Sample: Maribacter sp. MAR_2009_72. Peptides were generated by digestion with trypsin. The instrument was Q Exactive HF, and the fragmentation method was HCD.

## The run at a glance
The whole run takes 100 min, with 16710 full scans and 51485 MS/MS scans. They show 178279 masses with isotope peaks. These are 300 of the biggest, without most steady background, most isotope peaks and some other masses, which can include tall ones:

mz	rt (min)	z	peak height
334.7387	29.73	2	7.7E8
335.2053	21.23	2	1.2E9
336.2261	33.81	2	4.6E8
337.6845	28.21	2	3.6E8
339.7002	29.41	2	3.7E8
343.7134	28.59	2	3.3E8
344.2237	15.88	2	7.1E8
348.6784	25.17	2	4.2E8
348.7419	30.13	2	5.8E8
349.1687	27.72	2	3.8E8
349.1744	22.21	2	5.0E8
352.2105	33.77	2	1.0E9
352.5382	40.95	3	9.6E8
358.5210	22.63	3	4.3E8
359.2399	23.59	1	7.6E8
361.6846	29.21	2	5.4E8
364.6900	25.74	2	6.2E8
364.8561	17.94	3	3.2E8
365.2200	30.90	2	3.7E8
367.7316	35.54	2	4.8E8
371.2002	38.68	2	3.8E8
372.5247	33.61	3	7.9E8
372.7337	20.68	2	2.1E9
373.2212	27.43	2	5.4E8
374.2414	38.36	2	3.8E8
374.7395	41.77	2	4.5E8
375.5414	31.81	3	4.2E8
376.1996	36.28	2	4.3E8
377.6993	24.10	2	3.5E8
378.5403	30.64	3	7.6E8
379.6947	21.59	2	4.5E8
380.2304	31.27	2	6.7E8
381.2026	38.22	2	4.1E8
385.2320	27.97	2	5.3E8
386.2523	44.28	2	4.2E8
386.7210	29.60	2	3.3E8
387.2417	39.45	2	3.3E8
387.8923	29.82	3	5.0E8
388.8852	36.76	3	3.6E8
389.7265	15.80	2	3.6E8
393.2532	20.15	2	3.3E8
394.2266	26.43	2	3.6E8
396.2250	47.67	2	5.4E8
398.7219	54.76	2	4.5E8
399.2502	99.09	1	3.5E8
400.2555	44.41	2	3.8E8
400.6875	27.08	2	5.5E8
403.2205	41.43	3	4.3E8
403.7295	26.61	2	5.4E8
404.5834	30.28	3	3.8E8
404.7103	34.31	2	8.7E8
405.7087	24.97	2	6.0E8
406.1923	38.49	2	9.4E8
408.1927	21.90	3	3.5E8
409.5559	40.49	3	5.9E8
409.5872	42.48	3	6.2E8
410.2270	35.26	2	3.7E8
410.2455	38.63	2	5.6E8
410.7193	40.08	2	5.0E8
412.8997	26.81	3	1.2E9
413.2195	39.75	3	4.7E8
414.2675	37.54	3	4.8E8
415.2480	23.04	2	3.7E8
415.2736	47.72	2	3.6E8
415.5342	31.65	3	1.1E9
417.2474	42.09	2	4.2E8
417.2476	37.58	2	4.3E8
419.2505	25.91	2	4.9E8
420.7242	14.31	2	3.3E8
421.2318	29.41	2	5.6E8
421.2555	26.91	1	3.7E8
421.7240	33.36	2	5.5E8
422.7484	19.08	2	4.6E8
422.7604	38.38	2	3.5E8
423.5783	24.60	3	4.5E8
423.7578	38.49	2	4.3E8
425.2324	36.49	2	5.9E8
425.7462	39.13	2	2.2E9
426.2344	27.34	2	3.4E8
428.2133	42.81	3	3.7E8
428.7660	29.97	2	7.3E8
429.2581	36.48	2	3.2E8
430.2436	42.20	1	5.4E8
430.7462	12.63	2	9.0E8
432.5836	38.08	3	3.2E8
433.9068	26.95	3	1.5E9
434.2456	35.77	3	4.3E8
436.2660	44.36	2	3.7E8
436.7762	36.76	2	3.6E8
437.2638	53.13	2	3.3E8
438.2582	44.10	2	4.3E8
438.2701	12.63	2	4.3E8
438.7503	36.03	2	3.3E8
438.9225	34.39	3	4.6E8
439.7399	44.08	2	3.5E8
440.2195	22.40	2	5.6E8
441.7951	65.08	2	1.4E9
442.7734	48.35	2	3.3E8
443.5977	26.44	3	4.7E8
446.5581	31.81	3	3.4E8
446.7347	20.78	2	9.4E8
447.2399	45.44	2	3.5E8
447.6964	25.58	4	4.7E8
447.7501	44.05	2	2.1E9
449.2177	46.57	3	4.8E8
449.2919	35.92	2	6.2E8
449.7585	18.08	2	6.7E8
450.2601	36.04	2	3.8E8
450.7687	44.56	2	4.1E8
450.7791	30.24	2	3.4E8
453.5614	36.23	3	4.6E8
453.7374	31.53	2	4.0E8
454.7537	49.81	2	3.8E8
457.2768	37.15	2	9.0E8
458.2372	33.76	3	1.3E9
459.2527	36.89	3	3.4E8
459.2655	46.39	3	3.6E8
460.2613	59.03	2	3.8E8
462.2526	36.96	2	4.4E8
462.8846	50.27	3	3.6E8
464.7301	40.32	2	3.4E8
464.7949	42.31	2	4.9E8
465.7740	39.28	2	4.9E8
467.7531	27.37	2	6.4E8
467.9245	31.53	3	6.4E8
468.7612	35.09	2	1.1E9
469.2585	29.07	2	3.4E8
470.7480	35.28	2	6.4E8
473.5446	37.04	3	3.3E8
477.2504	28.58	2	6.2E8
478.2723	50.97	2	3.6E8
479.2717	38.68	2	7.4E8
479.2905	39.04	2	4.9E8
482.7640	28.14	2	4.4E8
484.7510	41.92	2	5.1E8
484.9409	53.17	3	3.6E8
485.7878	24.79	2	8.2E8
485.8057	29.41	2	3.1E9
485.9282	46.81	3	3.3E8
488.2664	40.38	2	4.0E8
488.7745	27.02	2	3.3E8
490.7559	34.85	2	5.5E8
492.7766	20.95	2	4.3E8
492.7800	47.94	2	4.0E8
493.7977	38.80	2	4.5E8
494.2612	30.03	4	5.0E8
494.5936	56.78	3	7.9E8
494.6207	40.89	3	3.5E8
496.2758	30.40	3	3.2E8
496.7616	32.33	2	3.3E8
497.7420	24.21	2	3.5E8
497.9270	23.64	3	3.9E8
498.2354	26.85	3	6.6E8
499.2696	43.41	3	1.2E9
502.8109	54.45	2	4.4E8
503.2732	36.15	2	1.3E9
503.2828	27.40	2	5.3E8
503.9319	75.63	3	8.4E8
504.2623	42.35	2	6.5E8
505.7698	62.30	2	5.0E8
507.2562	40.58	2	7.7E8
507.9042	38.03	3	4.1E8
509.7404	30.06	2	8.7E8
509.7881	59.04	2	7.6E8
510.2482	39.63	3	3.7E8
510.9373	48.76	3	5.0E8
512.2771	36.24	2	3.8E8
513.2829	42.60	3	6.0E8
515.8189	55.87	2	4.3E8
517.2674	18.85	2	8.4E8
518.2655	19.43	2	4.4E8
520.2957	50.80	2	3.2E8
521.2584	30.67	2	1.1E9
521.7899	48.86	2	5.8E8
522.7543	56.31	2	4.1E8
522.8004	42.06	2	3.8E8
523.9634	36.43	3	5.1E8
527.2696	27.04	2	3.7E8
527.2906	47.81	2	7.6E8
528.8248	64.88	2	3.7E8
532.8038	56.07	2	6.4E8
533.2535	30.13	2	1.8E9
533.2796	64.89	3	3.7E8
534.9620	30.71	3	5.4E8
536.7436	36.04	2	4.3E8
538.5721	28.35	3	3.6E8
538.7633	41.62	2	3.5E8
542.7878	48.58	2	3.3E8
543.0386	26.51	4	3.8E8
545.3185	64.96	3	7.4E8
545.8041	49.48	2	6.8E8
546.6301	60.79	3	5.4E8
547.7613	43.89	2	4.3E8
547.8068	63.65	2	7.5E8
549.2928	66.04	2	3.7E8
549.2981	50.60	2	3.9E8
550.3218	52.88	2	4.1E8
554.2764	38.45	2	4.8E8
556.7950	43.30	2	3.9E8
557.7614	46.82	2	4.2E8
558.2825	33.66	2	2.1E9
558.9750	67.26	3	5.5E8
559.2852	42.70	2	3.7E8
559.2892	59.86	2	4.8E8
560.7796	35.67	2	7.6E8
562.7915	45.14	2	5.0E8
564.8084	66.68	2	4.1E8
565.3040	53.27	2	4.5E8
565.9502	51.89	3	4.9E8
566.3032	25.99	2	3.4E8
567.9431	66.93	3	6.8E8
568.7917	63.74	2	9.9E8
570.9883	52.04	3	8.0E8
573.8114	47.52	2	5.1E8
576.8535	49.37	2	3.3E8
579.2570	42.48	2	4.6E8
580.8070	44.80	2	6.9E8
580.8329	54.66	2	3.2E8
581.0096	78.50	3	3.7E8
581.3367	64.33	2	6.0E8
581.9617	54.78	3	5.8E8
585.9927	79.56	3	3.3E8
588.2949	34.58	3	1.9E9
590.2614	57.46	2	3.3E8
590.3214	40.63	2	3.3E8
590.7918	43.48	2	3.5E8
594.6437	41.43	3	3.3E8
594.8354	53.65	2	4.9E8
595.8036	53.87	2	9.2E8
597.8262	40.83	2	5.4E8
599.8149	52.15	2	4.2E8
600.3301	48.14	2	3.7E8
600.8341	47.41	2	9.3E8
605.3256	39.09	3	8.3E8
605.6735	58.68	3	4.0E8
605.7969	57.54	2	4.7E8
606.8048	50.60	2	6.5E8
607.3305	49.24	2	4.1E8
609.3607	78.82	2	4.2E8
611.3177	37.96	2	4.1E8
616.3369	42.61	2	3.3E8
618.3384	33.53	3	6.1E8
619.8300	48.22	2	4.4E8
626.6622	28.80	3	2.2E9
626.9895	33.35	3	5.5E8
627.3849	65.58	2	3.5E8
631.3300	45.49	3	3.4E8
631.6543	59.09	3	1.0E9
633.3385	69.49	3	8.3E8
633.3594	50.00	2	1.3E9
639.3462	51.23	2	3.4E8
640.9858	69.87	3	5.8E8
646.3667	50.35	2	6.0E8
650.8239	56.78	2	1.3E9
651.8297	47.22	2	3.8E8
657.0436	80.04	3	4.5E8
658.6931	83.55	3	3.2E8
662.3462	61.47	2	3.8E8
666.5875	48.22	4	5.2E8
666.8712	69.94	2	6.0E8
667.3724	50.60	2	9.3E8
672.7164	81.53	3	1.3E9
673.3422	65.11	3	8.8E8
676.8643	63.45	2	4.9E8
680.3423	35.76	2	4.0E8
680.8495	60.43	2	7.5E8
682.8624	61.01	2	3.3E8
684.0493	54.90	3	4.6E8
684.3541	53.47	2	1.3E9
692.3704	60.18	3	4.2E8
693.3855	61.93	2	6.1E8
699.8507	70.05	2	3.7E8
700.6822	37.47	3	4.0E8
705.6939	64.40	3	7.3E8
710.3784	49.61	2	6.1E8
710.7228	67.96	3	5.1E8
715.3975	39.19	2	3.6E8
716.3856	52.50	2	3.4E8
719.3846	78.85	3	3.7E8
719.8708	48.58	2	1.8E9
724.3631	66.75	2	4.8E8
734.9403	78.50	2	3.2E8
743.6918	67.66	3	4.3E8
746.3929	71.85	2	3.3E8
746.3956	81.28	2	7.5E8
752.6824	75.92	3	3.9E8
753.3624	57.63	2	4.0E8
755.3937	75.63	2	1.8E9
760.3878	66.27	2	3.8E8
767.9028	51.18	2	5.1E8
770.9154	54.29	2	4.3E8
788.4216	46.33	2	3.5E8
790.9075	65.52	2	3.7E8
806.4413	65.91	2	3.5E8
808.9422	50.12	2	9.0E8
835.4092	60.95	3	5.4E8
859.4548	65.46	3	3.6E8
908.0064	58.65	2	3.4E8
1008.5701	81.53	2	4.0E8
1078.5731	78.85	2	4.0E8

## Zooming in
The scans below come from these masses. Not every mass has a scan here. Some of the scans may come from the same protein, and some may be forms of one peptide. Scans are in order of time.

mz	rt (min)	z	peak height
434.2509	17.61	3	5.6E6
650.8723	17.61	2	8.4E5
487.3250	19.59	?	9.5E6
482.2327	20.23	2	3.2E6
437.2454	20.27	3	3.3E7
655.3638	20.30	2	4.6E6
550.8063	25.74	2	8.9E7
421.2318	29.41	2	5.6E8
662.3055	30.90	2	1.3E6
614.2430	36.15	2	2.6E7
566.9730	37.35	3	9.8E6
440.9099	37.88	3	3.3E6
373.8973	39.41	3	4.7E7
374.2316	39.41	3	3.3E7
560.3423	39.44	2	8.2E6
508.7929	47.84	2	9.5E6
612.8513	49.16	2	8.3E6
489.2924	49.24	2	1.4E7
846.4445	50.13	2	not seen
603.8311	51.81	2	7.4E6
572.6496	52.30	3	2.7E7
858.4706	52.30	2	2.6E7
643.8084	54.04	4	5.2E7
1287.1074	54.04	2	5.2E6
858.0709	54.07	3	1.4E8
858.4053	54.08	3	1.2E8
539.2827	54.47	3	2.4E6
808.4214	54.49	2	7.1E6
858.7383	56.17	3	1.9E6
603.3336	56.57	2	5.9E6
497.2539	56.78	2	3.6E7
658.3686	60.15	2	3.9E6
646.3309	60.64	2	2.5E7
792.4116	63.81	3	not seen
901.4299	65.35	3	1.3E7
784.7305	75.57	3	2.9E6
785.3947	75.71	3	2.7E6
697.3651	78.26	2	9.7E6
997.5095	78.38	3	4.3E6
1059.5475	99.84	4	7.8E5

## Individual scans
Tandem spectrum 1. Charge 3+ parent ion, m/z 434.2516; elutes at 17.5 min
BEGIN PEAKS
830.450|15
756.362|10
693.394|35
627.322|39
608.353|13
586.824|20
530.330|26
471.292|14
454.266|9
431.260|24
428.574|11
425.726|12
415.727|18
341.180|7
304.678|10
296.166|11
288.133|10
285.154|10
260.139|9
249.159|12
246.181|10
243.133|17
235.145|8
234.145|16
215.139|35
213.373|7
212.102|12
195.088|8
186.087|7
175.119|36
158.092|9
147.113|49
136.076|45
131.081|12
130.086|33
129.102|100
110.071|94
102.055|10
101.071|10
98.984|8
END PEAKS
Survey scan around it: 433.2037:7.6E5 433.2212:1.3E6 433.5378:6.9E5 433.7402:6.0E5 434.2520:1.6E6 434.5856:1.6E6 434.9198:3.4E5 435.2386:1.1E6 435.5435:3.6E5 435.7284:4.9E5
Labelled peaks: 147.113: y1 | 246.181: y2 | 431.260: y4 | 530.330: y5 | 693.394: y6 | 830.450: y7 | 415.727: y7^2+ | 586.824: y11^2+ | 471.292: b5 | 608.353: b6 | 304.678: b6^2+ | 129.102: y1-H2O | 130.086: y1-NH3 | 341.180: b4-NH3 | 454.266: b5-NH3 | 296.166: b6-NH3^2+ | 428.574: precursor-NH3^3+ | 158.092: int(GQ-CO) | 186.087: int(GQ) | 285.154: int(VGQ) | 101.071: immonium Q | 110.071: immonium H | 136.076: immonium Y
Best hit: KGTALHYVGQVK
Est. probability: 0.99
Source protein: Uncharacterized conserved protein (SAMN05192545_1398, A0ABY0UCB4, Maribacter dokdonensis)

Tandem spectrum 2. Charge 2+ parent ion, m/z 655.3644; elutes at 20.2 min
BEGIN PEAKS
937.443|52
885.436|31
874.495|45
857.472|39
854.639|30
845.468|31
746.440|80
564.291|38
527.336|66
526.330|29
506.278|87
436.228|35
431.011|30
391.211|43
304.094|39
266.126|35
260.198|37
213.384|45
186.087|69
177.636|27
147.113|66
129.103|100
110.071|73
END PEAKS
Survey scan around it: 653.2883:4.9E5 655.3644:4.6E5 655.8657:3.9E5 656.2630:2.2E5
Labelled peaks: 147.113: y1 | 260.198: y2 | 746.440: y8 | 874.495: y9 | 506.278: y10^2+ | 186.087: b2 | 436.228: b4 | 564.291: b5 | 937.443: b10 | 129.103: y1-H2O | 857.472: y9-NH3 | 266.126: int(HQ) | 110.071: immonium H
Best hit: ANIHQGGTASIIK
Est. probability: 0.99

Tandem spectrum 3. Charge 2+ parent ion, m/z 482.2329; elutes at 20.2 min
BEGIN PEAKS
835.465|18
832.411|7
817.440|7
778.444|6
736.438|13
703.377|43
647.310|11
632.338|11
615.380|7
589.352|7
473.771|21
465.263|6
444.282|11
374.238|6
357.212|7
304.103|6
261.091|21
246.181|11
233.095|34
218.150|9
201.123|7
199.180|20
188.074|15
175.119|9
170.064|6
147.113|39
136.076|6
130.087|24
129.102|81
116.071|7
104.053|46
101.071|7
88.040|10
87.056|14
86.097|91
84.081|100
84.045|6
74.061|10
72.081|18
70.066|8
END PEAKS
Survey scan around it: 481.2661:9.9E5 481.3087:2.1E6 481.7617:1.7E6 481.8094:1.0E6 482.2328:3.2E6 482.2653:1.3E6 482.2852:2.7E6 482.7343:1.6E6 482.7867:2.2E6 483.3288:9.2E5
Labelled peaks: 175.119: y1 | 632.338: y5 | 703.377: y6 | 832.411: y7 | 261.091: b2 | 233.095: a2 | 84.045: immonium E-H2O | 86.097: immonium L/I | 101.071: immonium Q | 104.053: immonium M
Best hit: MEASEQIR
Est. probability: 0.75
Apparently also in the isolation window: KGYLQNIK, charge 2, m/z 482.28; its peaks: 147.113: y1 | 374.238: y3 | 615.380: y5 | 778.444: y6 | 835.465: y7

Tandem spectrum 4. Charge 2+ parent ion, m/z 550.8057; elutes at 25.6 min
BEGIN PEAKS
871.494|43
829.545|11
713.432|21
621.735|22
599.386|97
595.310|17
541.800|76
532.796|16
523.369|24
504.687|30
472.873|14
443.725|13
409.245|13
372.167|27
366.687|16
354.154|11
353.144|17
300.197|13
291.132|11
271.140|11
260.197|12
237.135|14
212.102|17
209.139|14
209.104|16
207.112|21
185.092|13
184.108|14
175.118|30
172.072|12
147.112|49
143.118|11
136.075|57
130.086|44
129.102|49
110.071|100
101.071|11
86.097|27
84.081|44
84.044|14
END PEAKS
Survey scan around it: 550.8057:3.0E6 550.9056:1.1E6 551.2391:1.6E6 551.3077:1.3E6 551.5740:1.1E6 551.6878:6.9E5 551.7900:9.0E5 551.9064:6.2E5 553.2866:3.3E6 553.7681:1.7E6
Labelled peaks: 175.118: y1 | 599.386: y5 | 300.197: y5^2+ | 713.432: y6 | 871.494: y8 | 212.102: b2-H2O | 101.071: a1 | 541.800: precursor-H2O^2+ | 84.044: immonium Q-NH3 | 86.097: immonium L/I
Best hit: QTGTNPTLIR
Est. probability: 0.90

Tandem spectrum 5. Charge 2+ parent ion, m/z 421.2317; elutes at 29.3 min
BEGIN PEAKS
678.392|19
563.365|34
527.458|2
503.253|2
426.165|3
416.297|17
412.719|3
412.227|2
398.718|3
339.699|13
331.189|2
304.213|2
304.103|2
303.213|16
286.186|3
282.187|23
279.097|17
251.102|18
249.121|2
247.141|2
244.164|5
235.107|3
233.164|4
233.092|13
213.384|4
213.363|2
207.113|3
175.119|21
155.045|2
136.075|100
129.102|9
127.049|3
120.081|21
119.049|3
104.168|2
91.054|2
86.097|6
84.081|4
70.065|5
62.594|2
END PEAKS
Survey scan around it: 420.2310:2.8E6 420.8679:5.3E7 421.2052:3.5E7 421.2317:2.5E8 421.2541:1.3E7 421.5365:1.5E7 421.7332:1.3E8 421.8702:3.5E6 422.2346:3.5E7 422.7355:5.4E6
Labelled peaks: no ion series assigned
Best hit: no reliable match

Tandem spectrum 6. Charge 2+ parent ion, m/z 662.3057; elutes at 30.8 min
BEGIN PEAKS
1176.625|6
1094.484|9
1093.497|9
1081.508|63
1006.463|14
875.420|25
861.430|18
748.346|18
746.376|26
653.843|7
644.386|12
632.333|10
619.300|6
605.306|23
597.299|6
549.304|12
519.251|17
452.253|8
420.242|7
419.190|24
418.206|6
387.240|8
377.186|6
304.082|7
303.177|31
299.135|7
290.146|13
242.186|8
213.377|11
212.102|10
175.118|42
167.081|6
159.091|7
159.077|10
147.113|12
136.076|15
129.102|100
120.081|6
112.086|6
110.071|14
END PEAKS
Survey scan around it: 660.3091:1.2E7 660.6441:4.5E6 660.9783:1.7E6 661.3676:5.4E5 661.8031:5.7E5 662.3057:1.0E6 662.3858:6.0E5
Labelled peaks: 175.118: y1 | 303.177: y2 | 418.206: y3 | 519.251: y4 | 632.333: y5 | 746.376: y6 | 875.420: y7 | 1006.463: y8 | 1093.497: y9 | 159.077: b2 | 212.102: b3-H2O | 299.135: b4-H2O | 112.086: immonium R-NH3
Best hit: ASASMENITDQR selected as M+1
Est. probability: 0.99

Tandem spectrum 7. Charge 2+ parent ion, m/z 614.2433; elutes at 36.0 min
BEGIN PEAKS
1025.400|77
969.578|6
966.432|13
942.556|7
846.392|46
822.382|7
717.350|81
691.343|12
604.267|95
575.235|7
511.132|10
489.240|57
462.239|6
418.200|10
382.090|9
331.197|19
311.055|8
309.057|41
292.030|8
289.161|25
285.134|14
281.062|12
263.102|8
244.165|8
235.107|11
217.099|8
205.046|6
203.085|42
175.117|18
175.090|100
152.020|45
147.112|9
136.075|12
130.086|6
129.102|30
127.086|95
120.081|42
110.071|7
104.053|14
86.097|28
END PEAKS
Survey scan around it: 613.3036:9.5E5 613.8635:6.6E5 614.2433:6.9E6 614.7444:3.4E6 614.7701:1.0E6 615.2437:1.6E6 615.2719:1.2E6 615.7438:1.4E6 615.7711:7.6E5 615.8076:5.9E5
Labelled peaks: no ion series assigned
Best hit: no peptide assigned

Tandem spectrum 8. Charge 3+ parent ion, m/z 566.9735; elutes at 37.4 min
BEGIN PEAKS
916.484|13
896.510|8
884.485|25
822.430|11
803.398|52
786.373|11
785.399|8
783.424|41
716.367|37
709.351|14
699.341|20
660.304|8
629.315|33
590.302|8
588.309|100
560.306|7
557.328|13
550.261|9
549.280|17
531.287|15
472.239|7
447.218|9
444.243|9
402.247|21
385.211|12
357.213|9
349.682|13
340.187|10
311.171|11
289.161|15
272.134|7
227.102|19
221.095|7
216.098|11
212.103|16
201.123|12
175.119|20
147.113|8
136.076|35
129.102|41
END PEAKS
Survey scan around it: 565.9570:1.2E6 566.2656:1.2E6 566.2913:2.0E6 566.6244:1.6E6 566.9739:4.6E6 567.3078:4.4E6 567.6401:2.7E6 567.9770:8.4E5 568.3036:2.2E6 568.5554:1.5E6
Labelled peaks: 175.119: y1 | 289.161: y2 | 402.247: y3 | 531.287: y4 | 588.309: y5 | 716.367: y6 | 803.398: y7 | 916.484: y8 | 357.213: b3 | 557.328: b5 | 783.424: b7 | 896.510: b8 | 272.134: y2-NH3 | 699.341: y6-NH3 | 349.682: y6-H2O^2+ | 786.373: y7-NH3 | 340.187: b3-NH3 | 201.123: int(IS) | 216.098: int(SQ) | 227.102: int(PE) | 444.243: int(KDIS)
Best hit: IKDISPELSQGEINR
Est. probability: 0.95

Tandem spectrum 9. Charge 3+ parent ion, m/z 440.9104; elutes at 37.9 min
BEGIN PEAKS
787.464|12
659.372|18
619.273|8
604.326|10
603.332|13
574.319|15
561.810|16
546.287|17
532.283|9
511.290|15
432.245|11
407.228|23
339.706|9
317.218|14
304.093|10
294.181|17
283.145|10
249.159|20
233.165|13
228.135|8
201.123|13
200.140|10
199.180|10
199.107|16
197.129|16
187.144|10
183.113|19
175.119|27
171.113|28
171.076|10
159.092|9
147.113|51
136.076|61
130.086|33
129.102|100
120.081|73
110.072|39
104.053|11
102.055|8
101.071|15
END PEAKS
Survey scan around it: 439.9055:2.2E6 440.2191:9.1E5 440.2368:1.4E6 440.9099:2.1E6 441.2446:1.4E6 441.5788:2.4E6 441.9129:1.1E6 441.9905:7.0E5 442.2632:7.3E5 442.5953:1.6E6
Labelled peaks: 147.113: y1 | 317.218: y3 | 432.245: y4 | 546.287: y5 | 659.372: y6 | 787.464: y7 | 511.290: y9^2+ | 561.810: y10^2+ | 407.228: y11^3+ | 199.107: b2 | 129.102: y1-H2O | 130.086: y1-NH3 | 171.113: a2 | 120.081: immonium F
Best hit: TPTSFKLNN[Deamidated]GLK
Est. probability: 0.98

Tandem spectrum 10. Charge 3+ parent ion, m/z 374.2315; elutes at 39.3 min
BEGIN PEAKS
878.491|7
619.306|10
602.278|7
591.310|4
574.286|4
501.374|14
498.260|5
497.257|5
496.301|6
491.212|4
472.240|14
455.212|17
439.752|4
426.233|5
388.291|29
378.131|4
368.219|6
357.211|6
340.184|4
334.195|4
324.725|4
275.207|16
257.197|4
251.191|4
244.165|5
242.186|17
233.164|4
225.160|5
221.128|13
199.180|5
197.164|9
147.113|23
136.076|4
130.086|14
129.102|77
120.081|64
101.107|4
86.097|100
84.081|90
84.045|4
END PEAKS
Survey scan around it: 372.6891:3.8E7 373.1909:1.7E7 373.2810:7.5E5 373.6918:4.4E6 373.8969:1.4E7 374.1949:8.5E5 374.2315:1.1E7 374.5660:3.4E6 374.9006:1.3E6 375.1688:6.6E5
Labelled peaks: 147.113: y1 | 275.207: y2 | 388.291: y3 | 501.374: y4 | 251.191: y4^2+ | 324.725: y5^2+ | 878.491: y7 | 439.752: y7^2+ | 242.186: b2 | 357.211: b3 | 472.240: b4 | 619.306: b5 | 129.102: y1-H2O | 130.086: y1-NH3 | 257.197: y2-H2O | 225.160: b2-NH3 | 340.184: b3-NH3 | 455.212: b4-NH3 | 602.278: b5-NH3 | 101.107: a1 | 591.310: a5 | 368.219: precursor-NH3^3+ | 378.131: int(DDF) | 491.212: int(IDDF) | 84.081: immonium K-NH3 | 86.097: immonium L/I | 120.081: immonium F
Best hit: KIDDFLLKK selected as M+1
Est. probability: 0.99

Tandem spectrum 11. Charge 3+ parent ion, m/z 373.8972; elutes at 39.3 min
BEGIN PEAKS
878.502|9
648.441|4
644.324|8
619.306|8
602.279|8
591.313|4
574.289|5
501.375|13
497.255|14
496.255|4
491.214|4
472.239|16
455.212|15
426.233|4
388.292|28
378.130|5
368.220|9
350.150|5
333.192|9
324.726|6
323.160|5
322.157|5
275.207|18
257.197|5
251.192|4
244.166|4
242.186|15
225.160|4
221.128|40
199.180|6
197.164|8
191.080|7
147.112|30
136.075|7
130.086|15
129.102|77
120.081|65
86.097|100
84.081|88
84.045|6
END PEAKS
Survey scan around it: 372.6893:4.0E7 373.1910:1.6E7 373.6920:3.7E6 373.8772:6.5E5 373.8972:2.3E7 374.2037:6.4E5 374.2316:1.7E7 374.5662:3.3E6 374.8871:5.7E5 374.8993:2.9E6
Labelled peaks: 147.112: y1 | 275.207: y2 | 388.292: y3 | 501.375: y4 | 251.192: y4^2+ | 648.441: y5 | 324.726: y5^2+ | 878.502: y7 | 242.186: b2 | 472.239: b4 | 619.306: b5 | 129.102: y1-H2O | 130.086: y1-NH3 | 257.197: y2-H2O | 225.160: b2-NH3 | 455.212: b4-NH3 | 602.279: b5-NH3 | 591.313: a5 | 368.220: precursor-NH3^3+ | 378.130: int(DDF) | 491.214: int(IDDF) | 84.081: immonium K-NH3 | 86.097: immonium L/I | 120.081: immonium F
Best hit: KIDDFLLKK
Est. probability: 0.99

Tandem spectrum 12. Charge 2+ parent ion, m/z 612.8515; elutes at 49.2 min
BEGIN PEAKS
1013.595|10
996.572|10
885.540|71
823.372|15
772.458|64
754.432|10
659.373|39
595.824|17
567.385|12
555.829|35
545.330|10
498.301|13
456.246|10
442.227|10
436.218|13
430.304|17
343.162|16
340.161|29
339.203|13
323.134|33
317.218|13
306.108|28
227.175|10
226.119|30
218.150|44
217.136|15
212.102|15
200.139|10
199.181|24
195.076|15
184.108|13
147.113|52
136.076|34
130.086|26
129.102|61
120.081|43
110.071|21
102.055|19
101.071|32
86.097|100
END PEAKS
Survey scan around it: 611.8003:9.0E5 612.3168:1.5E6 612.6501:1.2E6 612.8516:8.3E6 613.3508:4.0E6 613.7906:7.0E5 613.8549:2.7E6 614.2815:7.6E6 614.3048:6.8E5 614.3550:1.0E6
Labelled peaks: 147.113: y1 | 218.150: y2 | 317.218: y3 | 430.304: y4 | 545.330: y5 | 659.373: y6 | 772.458: y7 | 885.540: y8 | 1013.595: y9 | 555.829: y10^2+ | 212.102: b2 | 340.161: b3 | 129.102: y1-H2O | 130.086: y1-NH3 | 200.139: y2-H2O | 996.572: y9-NH3 | 498.301: y9-H2O^2+ | 195.076: b2-NH3 | 323.134: b3-NH3 | 436.218: b4-NH3 | 184.108: a2 | 199.181: int(LI-CO) | 226.119: int(PQ) | 227.175: int(LI) | 339.203: int(PQL) | 343.162: int(IND) | 442.227: int(NDLV) | 456.246: int(LIND) | 86.097: immonium L/I | 101.071: immonium Q
Best hit: NPQLINDLVAK
Est. probability: 0.99
Source protein: Imidazole glycerol phosphate synthase subunit HisF (hisF, A0ABY0UDU5, Maribacter dokdonensis)

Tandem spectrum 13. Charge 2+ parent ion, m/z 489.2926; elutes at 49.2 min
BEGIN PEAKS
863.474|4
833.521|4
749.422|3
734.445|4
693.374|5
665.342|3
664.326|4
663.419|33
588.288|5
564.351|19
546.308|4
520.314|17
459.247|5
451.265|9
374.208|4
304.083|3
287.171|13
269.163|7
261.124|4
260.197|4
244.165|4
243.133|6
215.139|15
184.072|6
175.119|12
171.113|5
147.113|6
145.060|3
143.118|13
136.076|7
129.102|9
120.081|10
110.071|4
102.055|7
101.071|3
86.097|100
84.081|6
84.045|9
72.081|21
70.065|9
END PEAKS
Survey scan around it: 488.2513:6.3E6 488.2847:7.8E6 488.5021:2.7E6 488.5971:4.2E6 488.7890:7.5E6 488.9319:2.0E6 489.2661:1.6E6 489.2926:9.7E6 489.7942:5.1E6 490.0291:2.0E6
Labelled peaks: 175.119: y1 | 451.265: y3 | 564.351: y4 | 663.419: y5 | 833.521: y7 | 145.060: b2 | 184.072: b3-H2O | 143.118: int(GI-CO) | 171.113: int(GI) | 72.081: immonium V | 86.097: immonium L/I | 136.076: immonium Y
Best hit: GSGIVLYLR
Est. probability: 0.99

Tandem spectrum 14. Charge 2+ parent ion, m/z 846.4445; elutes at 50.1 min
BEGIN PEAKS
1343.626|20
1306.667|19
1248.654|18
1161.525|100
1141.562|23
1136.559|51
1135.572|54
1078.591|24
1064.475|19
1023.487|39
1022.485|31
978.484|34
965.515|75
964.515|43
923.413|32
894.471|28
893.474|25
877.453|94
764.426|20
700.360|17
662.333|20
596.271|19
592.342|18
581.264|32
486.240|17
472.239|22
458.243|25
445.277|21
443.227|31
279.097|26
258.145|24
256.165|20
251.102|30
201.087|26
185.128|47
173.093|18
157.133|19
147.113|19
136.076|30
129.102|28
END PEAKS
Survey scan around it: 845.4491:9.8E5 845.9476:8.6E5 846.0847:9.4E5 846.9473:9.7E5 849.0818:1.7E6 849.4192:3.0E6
Labelled peaks: no ion series assigned
Best hit: no confident match

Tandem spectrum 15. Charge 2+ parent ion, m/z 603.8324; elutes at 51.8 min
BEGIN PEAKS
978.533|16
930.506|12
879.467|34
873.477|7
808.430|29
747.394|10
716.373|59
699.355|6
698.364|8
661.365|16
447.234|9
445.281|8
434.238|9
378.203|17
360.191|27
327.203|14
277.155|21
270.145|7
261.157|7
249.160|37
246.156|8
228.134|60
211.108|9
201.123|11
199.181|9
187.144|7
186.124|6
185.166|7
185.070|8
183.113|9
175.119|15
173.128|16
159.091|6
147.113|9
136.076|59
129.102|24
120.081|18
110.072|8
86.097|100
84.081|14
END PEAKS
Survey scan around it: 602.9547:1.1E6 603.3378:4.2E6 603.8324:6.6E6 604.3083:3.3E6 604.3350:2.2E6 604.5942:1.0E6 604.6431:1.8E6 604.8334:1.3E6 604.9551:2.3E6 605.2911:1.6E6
Labelled peaks: 175.119: y1 | 434.238: y4 | 661.365: y6 | 808.430: y7 | 879.467: y8 | 978.533: y9 | 228.134: b2 | 327.203: b3 | 873.477: b8 | 211.108: b2-NH3 | 86.097: immonium L/I | 120.081: immonium F
Best hit: LNVAFNLTASR selected as M+1
Est. probability: 0.90

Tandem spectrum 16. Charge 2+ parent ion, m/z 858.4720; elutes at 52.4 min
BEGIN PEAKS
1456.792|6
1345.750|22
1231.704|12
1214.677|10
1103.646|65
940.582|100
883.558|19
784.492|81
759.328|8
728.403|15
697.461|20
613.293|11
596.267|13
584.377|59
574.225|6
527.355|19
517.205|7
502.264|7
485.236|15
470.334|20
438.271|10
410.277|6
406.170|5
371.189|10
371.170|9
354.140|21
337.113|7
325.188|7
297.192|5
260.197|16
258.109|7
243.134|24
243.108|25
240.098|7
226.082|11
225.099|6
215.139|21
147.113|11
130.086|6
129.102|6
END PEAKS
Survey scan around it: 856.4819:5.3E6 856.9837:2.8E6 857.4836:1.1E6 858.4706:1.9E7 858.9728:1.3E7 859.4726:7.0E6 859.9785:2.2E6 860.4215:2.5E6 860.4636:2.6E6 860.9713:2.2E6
Labelled peaks: 147.113: y1 | 260.197: y2 | 470.334: y4 | 527.355: y5 | 584.377: y6 | 697.461: y7 | 784.492: y8 | 883.558: y9 | 940.582: y10 | 1103.646: y11 | 1231.704: y12 | 1345.750: y13 | 243.134: b2 | 371.189: b3 | 485.236: b4 | 613.293: b5 | 129.102: y1-H2O | 130.086: y1-NH3 | 1214.677: y12-NH3 | 1456.792: y14-NH3 | 728.403: y14-H2O^2+ | 596.267: b5-NH3 | 759.328: b6-NH3 | 215.139: a2 | 240.098: int(EQ-H2O) | 243.108: int(QN) | 258.109: int(EQ) | 325.188: int(IGGP) | 371.170: int(QNQ) | 406.170: int(NQY)
Best hit: LEQNQYGVSIGGPIIK
Est. probability: 0.99

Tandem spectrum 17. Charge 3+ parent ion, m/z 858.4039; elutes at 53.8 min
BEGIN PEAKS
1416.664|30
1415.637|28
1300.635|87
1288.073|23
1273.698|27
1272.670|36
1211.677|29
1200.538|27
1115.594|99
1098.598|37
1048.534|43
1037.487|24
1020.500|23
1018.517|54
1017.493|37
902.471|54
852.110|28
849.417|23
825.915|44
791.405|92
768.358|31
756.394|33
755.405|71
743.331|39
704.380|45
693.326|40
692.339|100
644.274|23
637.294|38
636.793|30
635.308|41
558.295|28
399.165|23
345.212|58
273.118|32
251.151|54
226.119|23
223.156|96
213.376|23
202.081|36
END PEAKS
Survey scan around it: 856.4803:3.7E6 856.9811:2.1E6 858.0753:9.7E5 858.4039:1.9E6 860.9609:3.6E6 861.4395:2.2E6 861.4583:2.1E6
Labelled peaks: 345.212: y3 | 755.405: y8 | 902.471: y9 | 1017.493: y10 | 1300.635: y12 | 1415.637: y13 | 251.151: b2 | 644.274: b5 | 743.331: b6 | 637.294: b11^2+ | 223.156: a2 | 226.119: int(GAP) | 399.165: int(DPW)
Best hit: HIDDYVTAN[Deamidated]KDPWDFPNAGAPTK
Est. probability: 0.55
Other candidates: HIDDYVTANKDPWDFPNAGAPTK selected as M+1 (prob. 0.25)
A deamidated peptide is hard to tell from a heavier isotope of the unmodified one.

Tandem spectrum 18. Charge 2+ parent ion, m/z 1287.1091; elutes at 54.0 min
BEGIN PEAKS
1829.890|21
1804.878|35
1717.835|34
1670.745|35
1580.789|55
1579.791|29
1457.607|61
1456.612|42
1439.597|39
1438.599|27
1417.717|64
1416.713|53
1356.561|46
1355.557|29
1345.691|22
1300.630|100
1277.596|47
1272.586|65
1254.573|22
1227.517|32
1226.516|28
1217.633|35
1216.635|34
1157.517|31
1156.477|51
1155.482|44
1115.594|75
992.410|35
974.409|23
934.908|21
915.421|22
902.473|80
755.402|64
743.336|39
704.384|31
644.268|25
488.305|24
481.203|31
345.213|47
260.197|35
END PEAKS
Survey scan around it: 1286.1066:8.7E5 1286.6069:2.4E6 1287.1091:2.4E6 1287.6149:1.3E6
Labelled peaks: 345.213: y3 | 755.402: y8 | 902.473: y9 | 1300.630: y12 | 1829.890: y17 | 481.203: b4 | 644.268: b5 | 743.336: b6 | 915.421: b8 | 1272.586: b11 | 1670.745: b14 | 1254.573: b11-H2O | 1277.596: precursor-H2O^2+
Best hit: HIDDYVTANKDPWDFPNAGAPTK selected as M+1
Est. probability: 0.90

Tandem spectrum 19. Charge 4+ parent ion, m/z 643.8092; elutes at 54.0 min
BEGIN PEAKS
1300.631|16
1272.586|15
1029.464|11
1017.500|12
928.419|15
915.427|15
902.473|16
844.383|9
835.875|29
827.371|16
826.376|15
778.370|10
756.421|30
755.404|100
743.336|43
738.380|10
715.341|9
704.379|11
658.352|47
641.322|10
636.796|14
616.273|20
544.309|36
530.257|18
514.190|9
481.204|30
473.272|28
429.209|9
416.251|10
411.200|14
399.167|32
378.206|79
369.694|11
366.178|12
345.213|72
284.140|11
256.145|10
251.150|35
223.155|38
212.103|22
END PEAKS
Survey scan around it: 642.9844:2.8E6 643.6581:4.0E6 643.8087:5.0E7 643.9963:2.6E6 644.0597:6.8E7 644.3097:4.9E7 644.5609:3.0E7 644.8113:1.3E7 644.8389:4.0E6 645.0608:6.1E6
Labelled peaks: 345.213: y3 | 416.251: y4 | 473.272: y5 | 544.309: y6 | 658.352: y7 | 755.404: y8 | 378.206: y8^2+ | 902.473: y9 | 1017.500: y10 | 1300.631: y12 | 251.150: b2 | 366.178: b3 | 481.204: b4 | 743.336: b6 | 844.383: b7 | 915.427: b8 | 1029.464: b9 | 1272.586: b11 | 636.796: b11^2+ | 835.875: b14^2+ | 641.322: y7-NH3 | 738.380: y8-NH3 | 369.694: y8-NH3^2+ | 826.376: b7-H2O | 827.371: b14-NH3^2+ | 223.155: a2 | 715.341: a6 | 212.103: int(PN) | 256.145: int(PW-CO) | 284.140: int(PW) | 399.167: int(DPW) | 411.200: int(PNAGA) | 429.209: int(ANKD) | 514.190: int(DPWD)
Best hit: HIDDYVTANKDPWDFPNAGAPTK
Est. probability: 0.99

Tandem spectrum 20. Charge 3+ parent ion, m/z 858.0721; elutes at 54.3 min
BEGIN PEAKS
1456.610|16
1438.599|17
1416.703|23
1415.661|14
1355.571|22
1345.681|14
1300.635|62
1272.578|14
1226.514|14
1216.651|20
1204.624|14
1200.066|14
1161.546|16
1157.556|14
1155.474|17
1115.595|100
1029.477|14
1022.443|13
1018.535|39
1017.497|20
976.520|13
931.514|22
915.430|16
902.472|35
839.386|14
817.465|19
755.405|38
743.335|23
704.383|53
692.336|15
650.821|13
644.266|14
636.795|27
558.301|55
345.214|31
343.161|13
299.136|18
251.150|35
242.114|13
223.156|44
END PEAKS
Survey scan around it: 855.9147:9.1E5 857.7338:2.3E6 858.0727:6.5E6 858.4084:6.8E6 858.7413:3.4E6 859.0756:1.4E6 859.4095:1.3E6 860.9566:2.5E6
The same neutral mass as scan 19, in a different charge state and at about the same time. The peaks in common include scan 19's b8, b11, b11^2+, y3, y8, y9, y10 and y12.
Labelled peaks: 345.214: y3 | 755.405: y8 | 902.472: y9 | 1017.497: y10 | 1300.635: y12 | 650.821: y12^2+ | 1415.661: y13 | 1161.546: y21^2+ | 251.150: b2 | 644.266: b5 | 743.335: b6 | 915.430: b8 | 1157.556: b10 | 1272.578: b11 | 636.795: b11^2+ | 223.156: a2
Best hit: HIDDYVTANKDPWDFPNAGAPTK
Est. probability: 0.99

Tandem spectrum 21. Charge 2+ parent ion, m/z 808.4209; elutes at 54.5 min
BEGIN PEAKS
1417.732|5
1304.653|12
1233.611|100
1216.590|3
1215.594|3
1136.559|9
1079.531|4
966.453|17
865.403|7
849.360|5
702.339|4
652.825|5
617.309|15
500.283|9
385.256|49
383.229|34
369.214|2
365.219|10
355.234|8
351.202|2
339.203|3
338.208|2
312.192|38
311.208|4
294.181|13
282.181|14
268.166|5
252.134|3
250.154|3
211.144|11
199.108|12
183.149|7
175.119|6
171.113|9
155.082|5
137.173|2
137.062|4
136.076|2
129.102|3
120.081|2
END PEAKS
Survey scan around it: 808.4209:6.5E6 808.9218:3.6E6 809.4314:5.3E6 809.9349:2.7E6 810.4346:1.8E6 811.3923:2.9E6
Labelled peaks: 175.119: y1 | 385.256: y3 | 500.283: y4 | 702.339: y6 | 865.403: y7 | 966.453: y8 | 1079.531: y9 | 1136.559: y10 | 1233.611: y11 | 617.309: y11^2+ | 1304.653: y12 | 652.825: y12^2+ | 1417.732: y13 | 199.108: b2 | 312.192: b3 | 383.229: b4 | 1215.594: y11-H2O | 1216.590: y11-NH3 | 294.181: b3-H2O | 365.219: b4-H2O | 171.113: a2 | 355.234: a4 | 155.082: int(PG) | 183.149: int(PL-CO) | 211.144: int(PL) | 268.166: int(PGI) | 282.181: int(PLA) | 339.203: int(LAPG) | 369.214: int(PGIT) | 136.076: immonium Y
Best hit: TPLAPGITYSDDPLR
Est. probability: 0.99

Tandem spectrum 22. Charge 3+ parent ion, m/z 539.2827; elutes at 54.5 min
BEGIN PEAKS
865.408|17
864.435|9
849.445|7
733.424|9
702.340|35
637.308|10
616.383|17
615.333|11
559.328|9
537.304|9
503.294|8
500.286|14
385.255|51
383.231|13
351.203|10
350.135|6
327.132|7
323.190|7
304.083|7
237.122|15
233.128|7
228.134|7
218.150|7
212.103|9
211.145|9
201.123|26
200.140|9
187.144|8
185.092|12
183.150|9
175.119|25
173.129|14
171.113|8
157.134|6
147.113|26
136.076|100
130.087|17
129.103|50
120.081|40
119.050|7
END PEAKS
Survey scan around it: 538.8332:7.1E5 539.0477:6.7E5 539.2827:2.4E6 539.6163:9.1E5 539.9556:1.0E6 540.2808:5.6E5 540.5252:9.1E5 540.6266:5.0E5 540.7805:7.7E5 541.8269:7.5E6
The same neutral mass as scan 21, in a different charge state and at about the same time. Recurring here: scan 21's b4, y1, y3, y4, y6 and y7.
Labelled peaks: 175.119: y1 | 385.255: y3 | 500.286: y4 | 702.340: y6 | 865.408: y7 | 383.231: b4 | 537.304: b6 | 733.424: b8-H2O | 171.113: a2 | 183.150: int(PL-CO) | 211.145: int(PL) | 136.076: immonium Y
Best hit: TPLAPGITYSDDPLR
Est. probability: 0.99

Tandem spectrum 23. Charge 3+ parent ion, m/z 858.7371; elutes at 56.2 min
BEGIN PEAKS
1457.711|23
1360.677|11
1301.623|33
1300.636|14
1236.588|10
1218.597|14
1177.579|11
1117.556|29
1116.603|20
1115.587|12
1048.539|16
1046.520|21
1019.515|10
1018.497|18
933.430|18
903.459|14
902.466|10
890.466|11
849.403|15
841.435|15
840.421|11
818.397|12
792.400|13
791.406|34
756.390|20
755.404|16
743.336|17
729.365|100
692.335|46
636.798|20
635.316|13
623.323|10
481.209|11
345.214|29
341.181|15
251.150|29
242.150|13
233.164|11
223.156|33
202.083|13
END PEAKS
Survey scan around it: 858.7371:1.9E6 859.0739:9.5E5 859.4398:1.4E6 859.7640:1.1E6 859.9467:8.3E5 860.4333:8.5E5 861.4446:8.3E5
Labelled peaks: 345.214: y3 | 756.390: y8 | 903.459: y9 | 1018.497: y10 | 1301.623: y12 | 251.150: b2 | 481.209: b4 | 743.336: b6 | 636.798: b11^2+ | 223.156: a2 | 341.181: int(KDP)
Best hit: HIDDYVTANKDPWDFPN[Deamidated]AGAPTK selected as M+1
Est. probability: 0.85
Other candidates: HIDDYVTANKDPWDFPNAGAPTK selected as M+2 (prob. 0.05)
A deamidated peptide is hard to tell from a heavier isotope of the unmodified one.

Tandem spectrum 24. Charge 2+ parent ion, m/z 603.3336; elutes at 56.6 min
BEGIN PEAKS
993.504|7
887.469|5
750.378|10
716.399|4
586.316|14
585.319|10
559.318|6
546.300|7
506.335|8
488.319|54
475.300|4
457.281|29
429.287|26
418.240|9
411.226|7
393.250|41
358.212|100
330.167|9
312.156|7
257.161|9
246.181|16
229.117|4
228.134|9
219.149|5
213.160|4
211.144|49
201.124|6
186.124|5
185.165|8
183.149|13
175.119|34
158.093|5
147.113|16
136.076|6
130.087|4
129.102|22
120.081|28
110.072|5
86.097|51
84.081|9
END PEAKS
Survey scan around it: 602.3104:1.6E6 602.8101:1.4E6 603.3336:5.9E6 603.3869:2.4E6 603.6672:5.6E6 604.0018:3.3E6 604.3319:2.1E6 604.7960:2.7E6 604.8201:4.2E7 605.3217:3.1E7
Labelled peaks: 175.119: y1 | 228.134: b2 | 158.093: y1-NH3 | 86.097: immonium L/I | 120.081: immonium F
Best hit: LNVAFNLTASR
Est. probability: 0.50

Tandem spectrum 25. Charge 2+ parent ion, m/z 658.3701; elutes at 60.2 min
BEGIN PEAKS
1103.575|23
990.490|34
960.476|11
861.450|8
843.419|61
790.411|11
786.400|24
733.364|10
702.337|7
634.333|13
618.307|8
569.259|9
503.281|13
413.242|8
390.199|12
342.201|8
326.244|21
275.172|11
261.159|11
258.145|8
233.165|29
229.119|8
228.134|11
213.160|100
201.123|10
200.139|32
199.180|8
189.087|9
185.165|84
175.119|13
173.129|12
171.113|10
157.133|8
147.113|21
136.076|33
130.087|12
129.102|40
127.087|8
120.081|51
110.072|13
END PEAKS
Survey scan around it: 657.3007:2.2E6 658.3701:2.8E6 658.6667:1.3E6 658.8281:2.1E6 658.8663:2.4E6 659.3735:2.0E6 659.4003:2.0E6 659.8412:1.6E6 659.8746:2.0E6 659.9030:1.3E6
Labelled peaks: 147.113: y1 | 275.172: y2 | 390.199: y3 | 503.281: y4 | 618.307: y5 | 786.400: y7 | 843.419: y8 | 990.490: y9 | 1103.575: y10 | 213.160: b2 | 326.244: b3 | 129.102: y1-H2O | 130.087: y1-NH3 | 258.145: y2-NH3 | 185.165: a2 | 201.123: int(DI-CO) | 229.119: int(DI) | 233.165: int(LF-CO) | 261.159: int(LF) | 120.081: immonium F
Best hit: IVLFGPADIDQK
Est. probability: 0.90

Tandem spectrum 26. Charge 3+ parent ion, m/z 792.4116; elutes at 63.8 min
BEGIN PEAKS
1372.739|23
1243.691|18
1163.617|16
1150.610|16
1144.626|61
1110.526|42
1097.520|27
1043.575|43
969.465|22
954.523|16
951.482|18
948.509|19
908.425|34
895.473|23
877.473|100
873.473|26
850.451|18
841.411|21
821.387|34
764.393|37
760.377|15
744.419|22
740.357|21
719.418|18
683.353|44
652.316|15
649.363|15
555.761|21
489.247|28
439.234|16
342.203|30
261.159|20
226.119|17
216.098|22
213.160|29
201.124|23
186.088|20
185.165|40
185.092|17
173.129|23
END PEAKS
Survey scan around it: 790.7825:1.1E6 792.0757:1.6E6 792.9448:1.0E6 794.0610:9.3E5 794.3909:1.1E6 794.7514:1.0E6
Labelled peaks: 439.234: y3 | 740.357: y6 | 841.411: y7 | 969.465: y8 | 1097.520: y9 | 719.418: b8 | 850.451: b9 | 1163.617: b12
Best hit: IHAIGAGVMLAEIQQTSDVTYR selected as M+2
Est. probability: 0.90
Source protein: Phosphohexomutase (SAMN05192540_0169, A0A1H4J6G1, Maribacter dokdonensis)

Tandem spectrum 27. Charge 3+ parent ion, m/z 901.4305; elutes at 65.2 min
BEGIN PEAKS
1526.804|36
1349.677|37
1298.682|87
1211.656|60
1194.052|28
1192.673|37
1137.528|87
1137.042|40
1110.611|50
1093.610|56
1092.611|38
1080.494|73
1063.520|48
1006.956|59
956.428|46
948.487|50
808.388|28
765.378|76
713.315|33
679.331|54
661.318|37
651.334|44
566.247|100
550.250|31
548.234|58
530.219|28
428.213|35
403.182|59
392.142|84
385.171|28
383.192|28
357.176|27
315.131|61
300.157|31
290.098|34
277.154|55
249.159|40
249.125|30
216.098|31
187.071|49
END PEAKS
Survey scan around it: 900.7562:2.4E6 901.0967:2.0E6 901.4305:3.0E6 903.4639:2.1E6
Labelled peaks: 948.487: y9 | 1063.520: y10 | 1349.677: y13 | 956.428: y18^2+ | 1006.956: y19^2+ | 1080.494: y20^2+ | 1137.042: y21^2+ | 315.131: b4 | 428.213: b5 | 300.157: int(GEI)
Best hit: GAGEILFTSMDNDGTKDGFANEALAR selected as M+2
Est. probability: 0.90
Source protein: Imidazole glycerol phosphate synthase subunit HisF (hisF, A0ABY0UDU5, Maribacter dokdonensis)

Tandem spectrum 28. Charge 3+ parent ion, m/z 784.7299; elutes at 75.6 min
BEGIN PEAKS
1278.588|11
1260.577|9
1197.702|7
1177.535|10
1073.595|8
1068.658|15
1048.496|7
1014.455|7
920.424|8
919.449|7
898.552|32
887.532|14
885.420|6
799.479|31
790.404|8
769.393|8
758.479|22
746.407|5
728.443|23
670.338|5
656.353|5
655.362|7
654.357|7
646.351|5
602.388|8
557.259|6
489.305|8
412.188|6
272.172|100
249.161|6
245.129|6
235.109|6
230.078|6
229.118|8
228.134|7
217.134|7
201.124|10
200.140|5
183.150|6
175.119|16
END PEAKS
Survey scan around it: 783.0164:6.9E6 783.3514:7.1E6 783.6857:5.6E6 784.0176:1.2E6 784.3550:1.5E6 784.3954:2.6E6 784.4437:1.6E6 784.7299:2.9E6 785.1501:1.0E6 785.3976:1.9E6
Labelled peaks: 489.305: y5 | 602.388: y6 | 758.479: y8 | 887.532: y9 | 1073.595: y10 | 217.134: b3^2+ | 790.404: b6 | 919.449: b7 | 1048.496: b8 | 1177.535: b9 | 1278.588: b10 | 200.140: y2-H2O | 201.124: y2-NH3 | 1260.577: b10-H2O | 249.161: a2
Best hit: IYRDIEEEETWEGVISAIAK selected as M+1
Est. probability: 0.99

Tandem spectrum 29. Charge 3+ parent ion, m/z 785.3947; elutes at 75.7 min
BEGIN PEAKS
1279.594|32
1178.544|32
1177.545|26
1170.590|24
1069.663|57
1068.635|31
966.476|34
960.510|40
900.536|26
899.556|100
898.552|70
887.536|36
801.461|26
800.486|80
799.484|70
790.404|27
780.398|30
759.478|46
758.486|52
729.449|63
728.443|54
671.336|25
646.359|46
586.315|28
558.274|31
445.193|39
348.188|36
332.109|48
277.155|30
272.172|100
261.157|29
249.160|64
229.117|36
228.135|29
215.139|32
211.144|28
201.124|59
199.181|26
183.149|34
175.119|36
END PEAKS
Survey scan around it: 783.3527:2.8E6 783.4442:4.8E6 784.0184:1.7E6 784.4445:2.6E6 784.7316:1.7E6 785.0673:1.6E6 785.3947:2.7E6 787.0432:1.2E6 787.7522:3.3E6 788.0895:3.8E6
Labelled peaks: 758.486: y8 | 887.536: y9 | 277.155: b2 | 790.404: b6 | 1177.545: b9 | 201.124: y2-NH3 | 966.476: b16-H2O^2+ | 249.160: a2 | 1178.544: b9 isotope
Best hit: IYRDIEEEETWEGVISAIAK selected as M+3
Est. probability: 0.65

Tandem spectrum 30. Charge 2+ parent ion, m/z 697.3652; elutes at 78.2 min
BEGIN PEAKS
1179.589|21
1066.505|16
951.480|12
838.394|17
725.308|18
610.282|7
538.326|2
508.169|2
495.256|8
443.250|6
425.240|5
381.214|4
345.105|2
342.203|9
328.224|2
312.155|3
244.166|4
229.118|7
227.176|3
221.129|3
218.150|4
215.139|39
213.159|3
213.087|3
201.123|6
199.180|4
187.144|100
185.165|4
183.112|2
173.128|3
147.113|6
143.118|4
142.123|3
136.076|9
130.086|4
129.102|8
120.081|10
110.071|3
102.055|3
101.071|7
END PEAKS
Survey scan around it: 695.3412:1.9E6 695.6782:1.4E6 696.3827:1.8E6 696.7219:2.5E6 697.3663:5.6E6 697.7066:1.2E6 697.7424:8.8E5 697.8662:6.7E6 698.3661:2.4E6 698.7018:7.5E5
Labelled peaks: 147.113: y1 | 218.150: y2 | 381.214: y3 | 495.256: y4 | 610.282: y5 | 725.308: y6 | 838.394: y7 | 951.480: y8 | 1066.505: y9 | 1179.589: y10 | 215.139: b2 | 328.224: b3 | 443.250: b4 | 129.102: y1-H2O | 130.086: y1-NH3 | 201.123: y2-NH3 | 425.240: b4-H2O | 538.326: b5-H2O | 187.144: a2 | 199.180: int(IL-CO) | 227.176: int(IL) | 229.118: int(LD) | 342.203: int(ILD) | 345.105: int(DDN) | 508.169: int(DDNY) | 136.076: immonium Y
Best hit: TILDLLDDNYAK
Est. probability: 0.99

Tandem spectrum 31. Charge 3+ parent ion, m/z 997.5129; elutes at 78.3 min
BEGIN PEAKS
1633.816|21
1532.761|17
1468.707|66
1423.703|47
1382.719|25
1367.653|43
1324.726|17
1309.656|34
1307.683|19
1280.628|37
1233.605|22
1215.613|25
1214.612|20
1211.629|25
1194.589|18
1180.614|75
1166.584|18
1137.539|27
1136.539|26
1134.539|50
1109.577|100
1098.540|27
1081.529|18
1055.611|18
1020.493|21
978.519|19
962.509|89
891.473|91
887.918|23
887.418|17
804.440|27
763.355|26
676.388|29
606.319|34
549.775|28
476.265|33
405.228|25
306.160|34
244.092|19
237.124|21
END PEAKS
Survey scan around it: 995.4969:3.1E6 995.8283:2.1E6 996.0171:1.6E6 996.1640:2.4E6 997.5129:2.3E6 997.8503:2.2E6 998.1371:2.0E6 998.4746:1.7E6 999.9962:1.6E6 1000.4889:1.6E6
Labelled peaks: 306.160: y2 | 405.228: y3 | 476.265: y4 | 676.388: y6 | 804.440: y7 | 891.473: y8 | 962.509: y9 | 1109.577: y10 | 1180.614: y11 | 1309.656: y12 | 1423.703: y13 | 1098.540: b10 | 549.775: b10^2+ | 1211.629: b11 | 606.319: b11^2+ | 1307.683: b12-NH3 | 244.092: int(QD)
Best hit: QAGLKQDDIELIELNEAFASQSLAVMR selected as M+1
Est. probability: 0.98

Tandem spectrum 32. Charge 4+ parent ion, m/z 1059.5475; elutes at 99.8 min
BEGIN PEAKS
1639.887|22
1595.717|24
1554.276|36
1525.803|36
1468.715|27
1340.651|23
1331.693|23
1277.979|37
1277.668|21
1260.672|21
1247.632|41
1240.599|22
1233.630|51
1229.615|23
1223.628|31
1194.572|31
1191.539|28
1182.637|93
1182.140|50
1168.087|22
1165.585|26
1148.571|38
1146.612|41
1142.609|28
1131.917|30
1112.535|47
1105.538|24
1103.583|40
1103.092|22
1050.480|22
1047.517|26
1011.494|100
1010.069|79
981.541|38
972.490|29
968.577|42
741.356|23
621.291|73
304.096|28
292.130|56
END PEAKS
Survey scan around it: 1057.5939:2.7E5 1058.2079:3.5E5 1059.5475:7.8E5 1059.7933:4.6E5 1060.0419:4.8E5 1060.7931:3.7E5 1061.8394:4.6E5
Labelled peaks: 968.577: y9 | 1260.672: y11 | 1331.693: y12 | 1525.803: y14 | 981.541: y18^2+ | 1010.069: y19^2+ | 1103.092: y20^2+ | 1146.612: y21^2+ | 1182.140: y22^2+ | 292.130: b3 | 1595.717: b14 | 1182.637: y22^2+ isotope
Best hit: GAYLYDEDGNRLIDYIASWGPLILGHAYEPVINAVIDK selected as M+1
Est. probability: 0.85

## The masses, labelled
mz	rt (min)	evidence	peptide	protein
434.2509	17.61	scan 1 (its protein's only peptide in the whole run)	KGTALHYVGQVK	Uncharacterized conserved protein (A0ABY0UCB4) (rests on one peptide)
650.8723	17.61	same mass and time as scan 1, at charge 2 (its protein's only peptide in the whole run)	KGTALHYVGQVK	Uncharacterized conserved protein (A0ABY0UCB4) (rests on one peptide)
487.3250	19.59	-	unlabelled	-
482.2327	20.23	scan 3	MEASEQIR (uncertain)	-
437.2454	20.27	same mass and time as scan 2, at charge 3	ANIHQGGTASIIK	-
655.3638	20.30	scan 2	ANIHQGGTASIIK	-
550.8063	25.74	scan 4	QTGTNPTLIR	-
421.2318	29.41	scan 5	unlabelled	-
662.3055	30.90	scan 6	ASASMENITDQR selected as M+1	-
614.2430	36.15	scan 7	unlabelled	-
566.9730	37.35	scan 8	IKDISPELSQGEINR	-
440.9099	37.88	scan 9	TPTSFKLNN[Deamidated]GLK	-
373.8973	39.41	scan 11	KIDDFLLKK	-
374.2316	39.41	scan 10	KIDDFLLKK selected as M+1	-
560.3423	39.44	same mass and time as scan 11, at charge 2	KIDDFLLKK	-
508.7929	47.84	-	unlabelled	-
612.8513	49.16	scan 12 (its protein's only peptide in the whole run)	NPQLINDLVAK	hisF (rests on one peptide)
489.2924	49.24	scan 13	GSGIVLYLR	-
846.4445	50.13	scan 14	unlabelled	-
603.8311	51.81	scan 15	LNVAFNLTASR selected as M+1	-
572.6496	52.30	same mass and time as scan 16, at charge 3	LEQNQYGVSIGGPIIK	-
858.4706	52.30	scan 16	LEQNQYGVSIGGPIIK	-
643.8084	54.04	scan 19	HIDDYVTANKDPWDFPNAGAPTK	-
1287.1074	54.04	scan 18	HIDDYVTANKDPWDFPNAGAPTK selected as M+1	-
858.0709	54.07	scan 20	HIDDYVTANKDPWDFPNAGAPTK	-
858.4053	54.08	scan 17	HIDDYVTAN[Deamidated]KDPWDFPNAGAPTK (uncertain)	-
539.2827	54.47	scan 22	TPLAPGITYSDDPLR	-
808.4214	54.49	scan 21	TPLAPGITYSDDPLR	-
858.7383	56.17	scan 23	HIDDYVTANKDPWDFPN[Deamidated]AGAPTK selected as M+1	-
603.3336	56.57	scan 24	LNVAFNLTASR (uncertain)	-
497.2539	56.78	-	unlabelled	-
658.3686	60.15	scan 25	IVLFGPADIDQK	-
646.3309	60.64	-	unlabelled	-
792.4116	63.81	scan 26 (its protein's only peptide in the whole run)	IHAIGAGVMLAEIQQTSDVTYR selected as M+2	Phosphohexomutase (A0A1H4J6G1) (rests on one peptide)
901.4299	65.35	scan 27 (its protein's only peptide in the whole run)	GAGEILFTSMDNDGTKDGFANEALAR selected as M+2	hisF (rests on one peptide)
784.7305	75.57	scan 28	IYRDIEEEETWEGVISAIAK selected as M+1	-
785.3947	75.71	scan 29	IYRDIEEEETWEGVISAIAK selected as M+3 (uncertain)	-
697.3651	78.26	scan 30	TILDLLDDNYAK	-
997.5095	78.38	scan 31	QAGLKQDDIELIELNEAFASQSLAVMR selected as M+1	-
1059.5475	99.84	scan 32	GAYLYDEDGNRLIDYIASWGPLILGHAYEPVINAVIDK selected as M+1	-

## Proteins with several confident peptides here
- Scans 12 and 27: 2 peptides of Imidazole glycerol phosphate synthase subunit HisF (hisF, A0ABY0UDU5, Maribacter dokdonensis). These scans cover residues 109-119 and 164-189 of its 251 residues.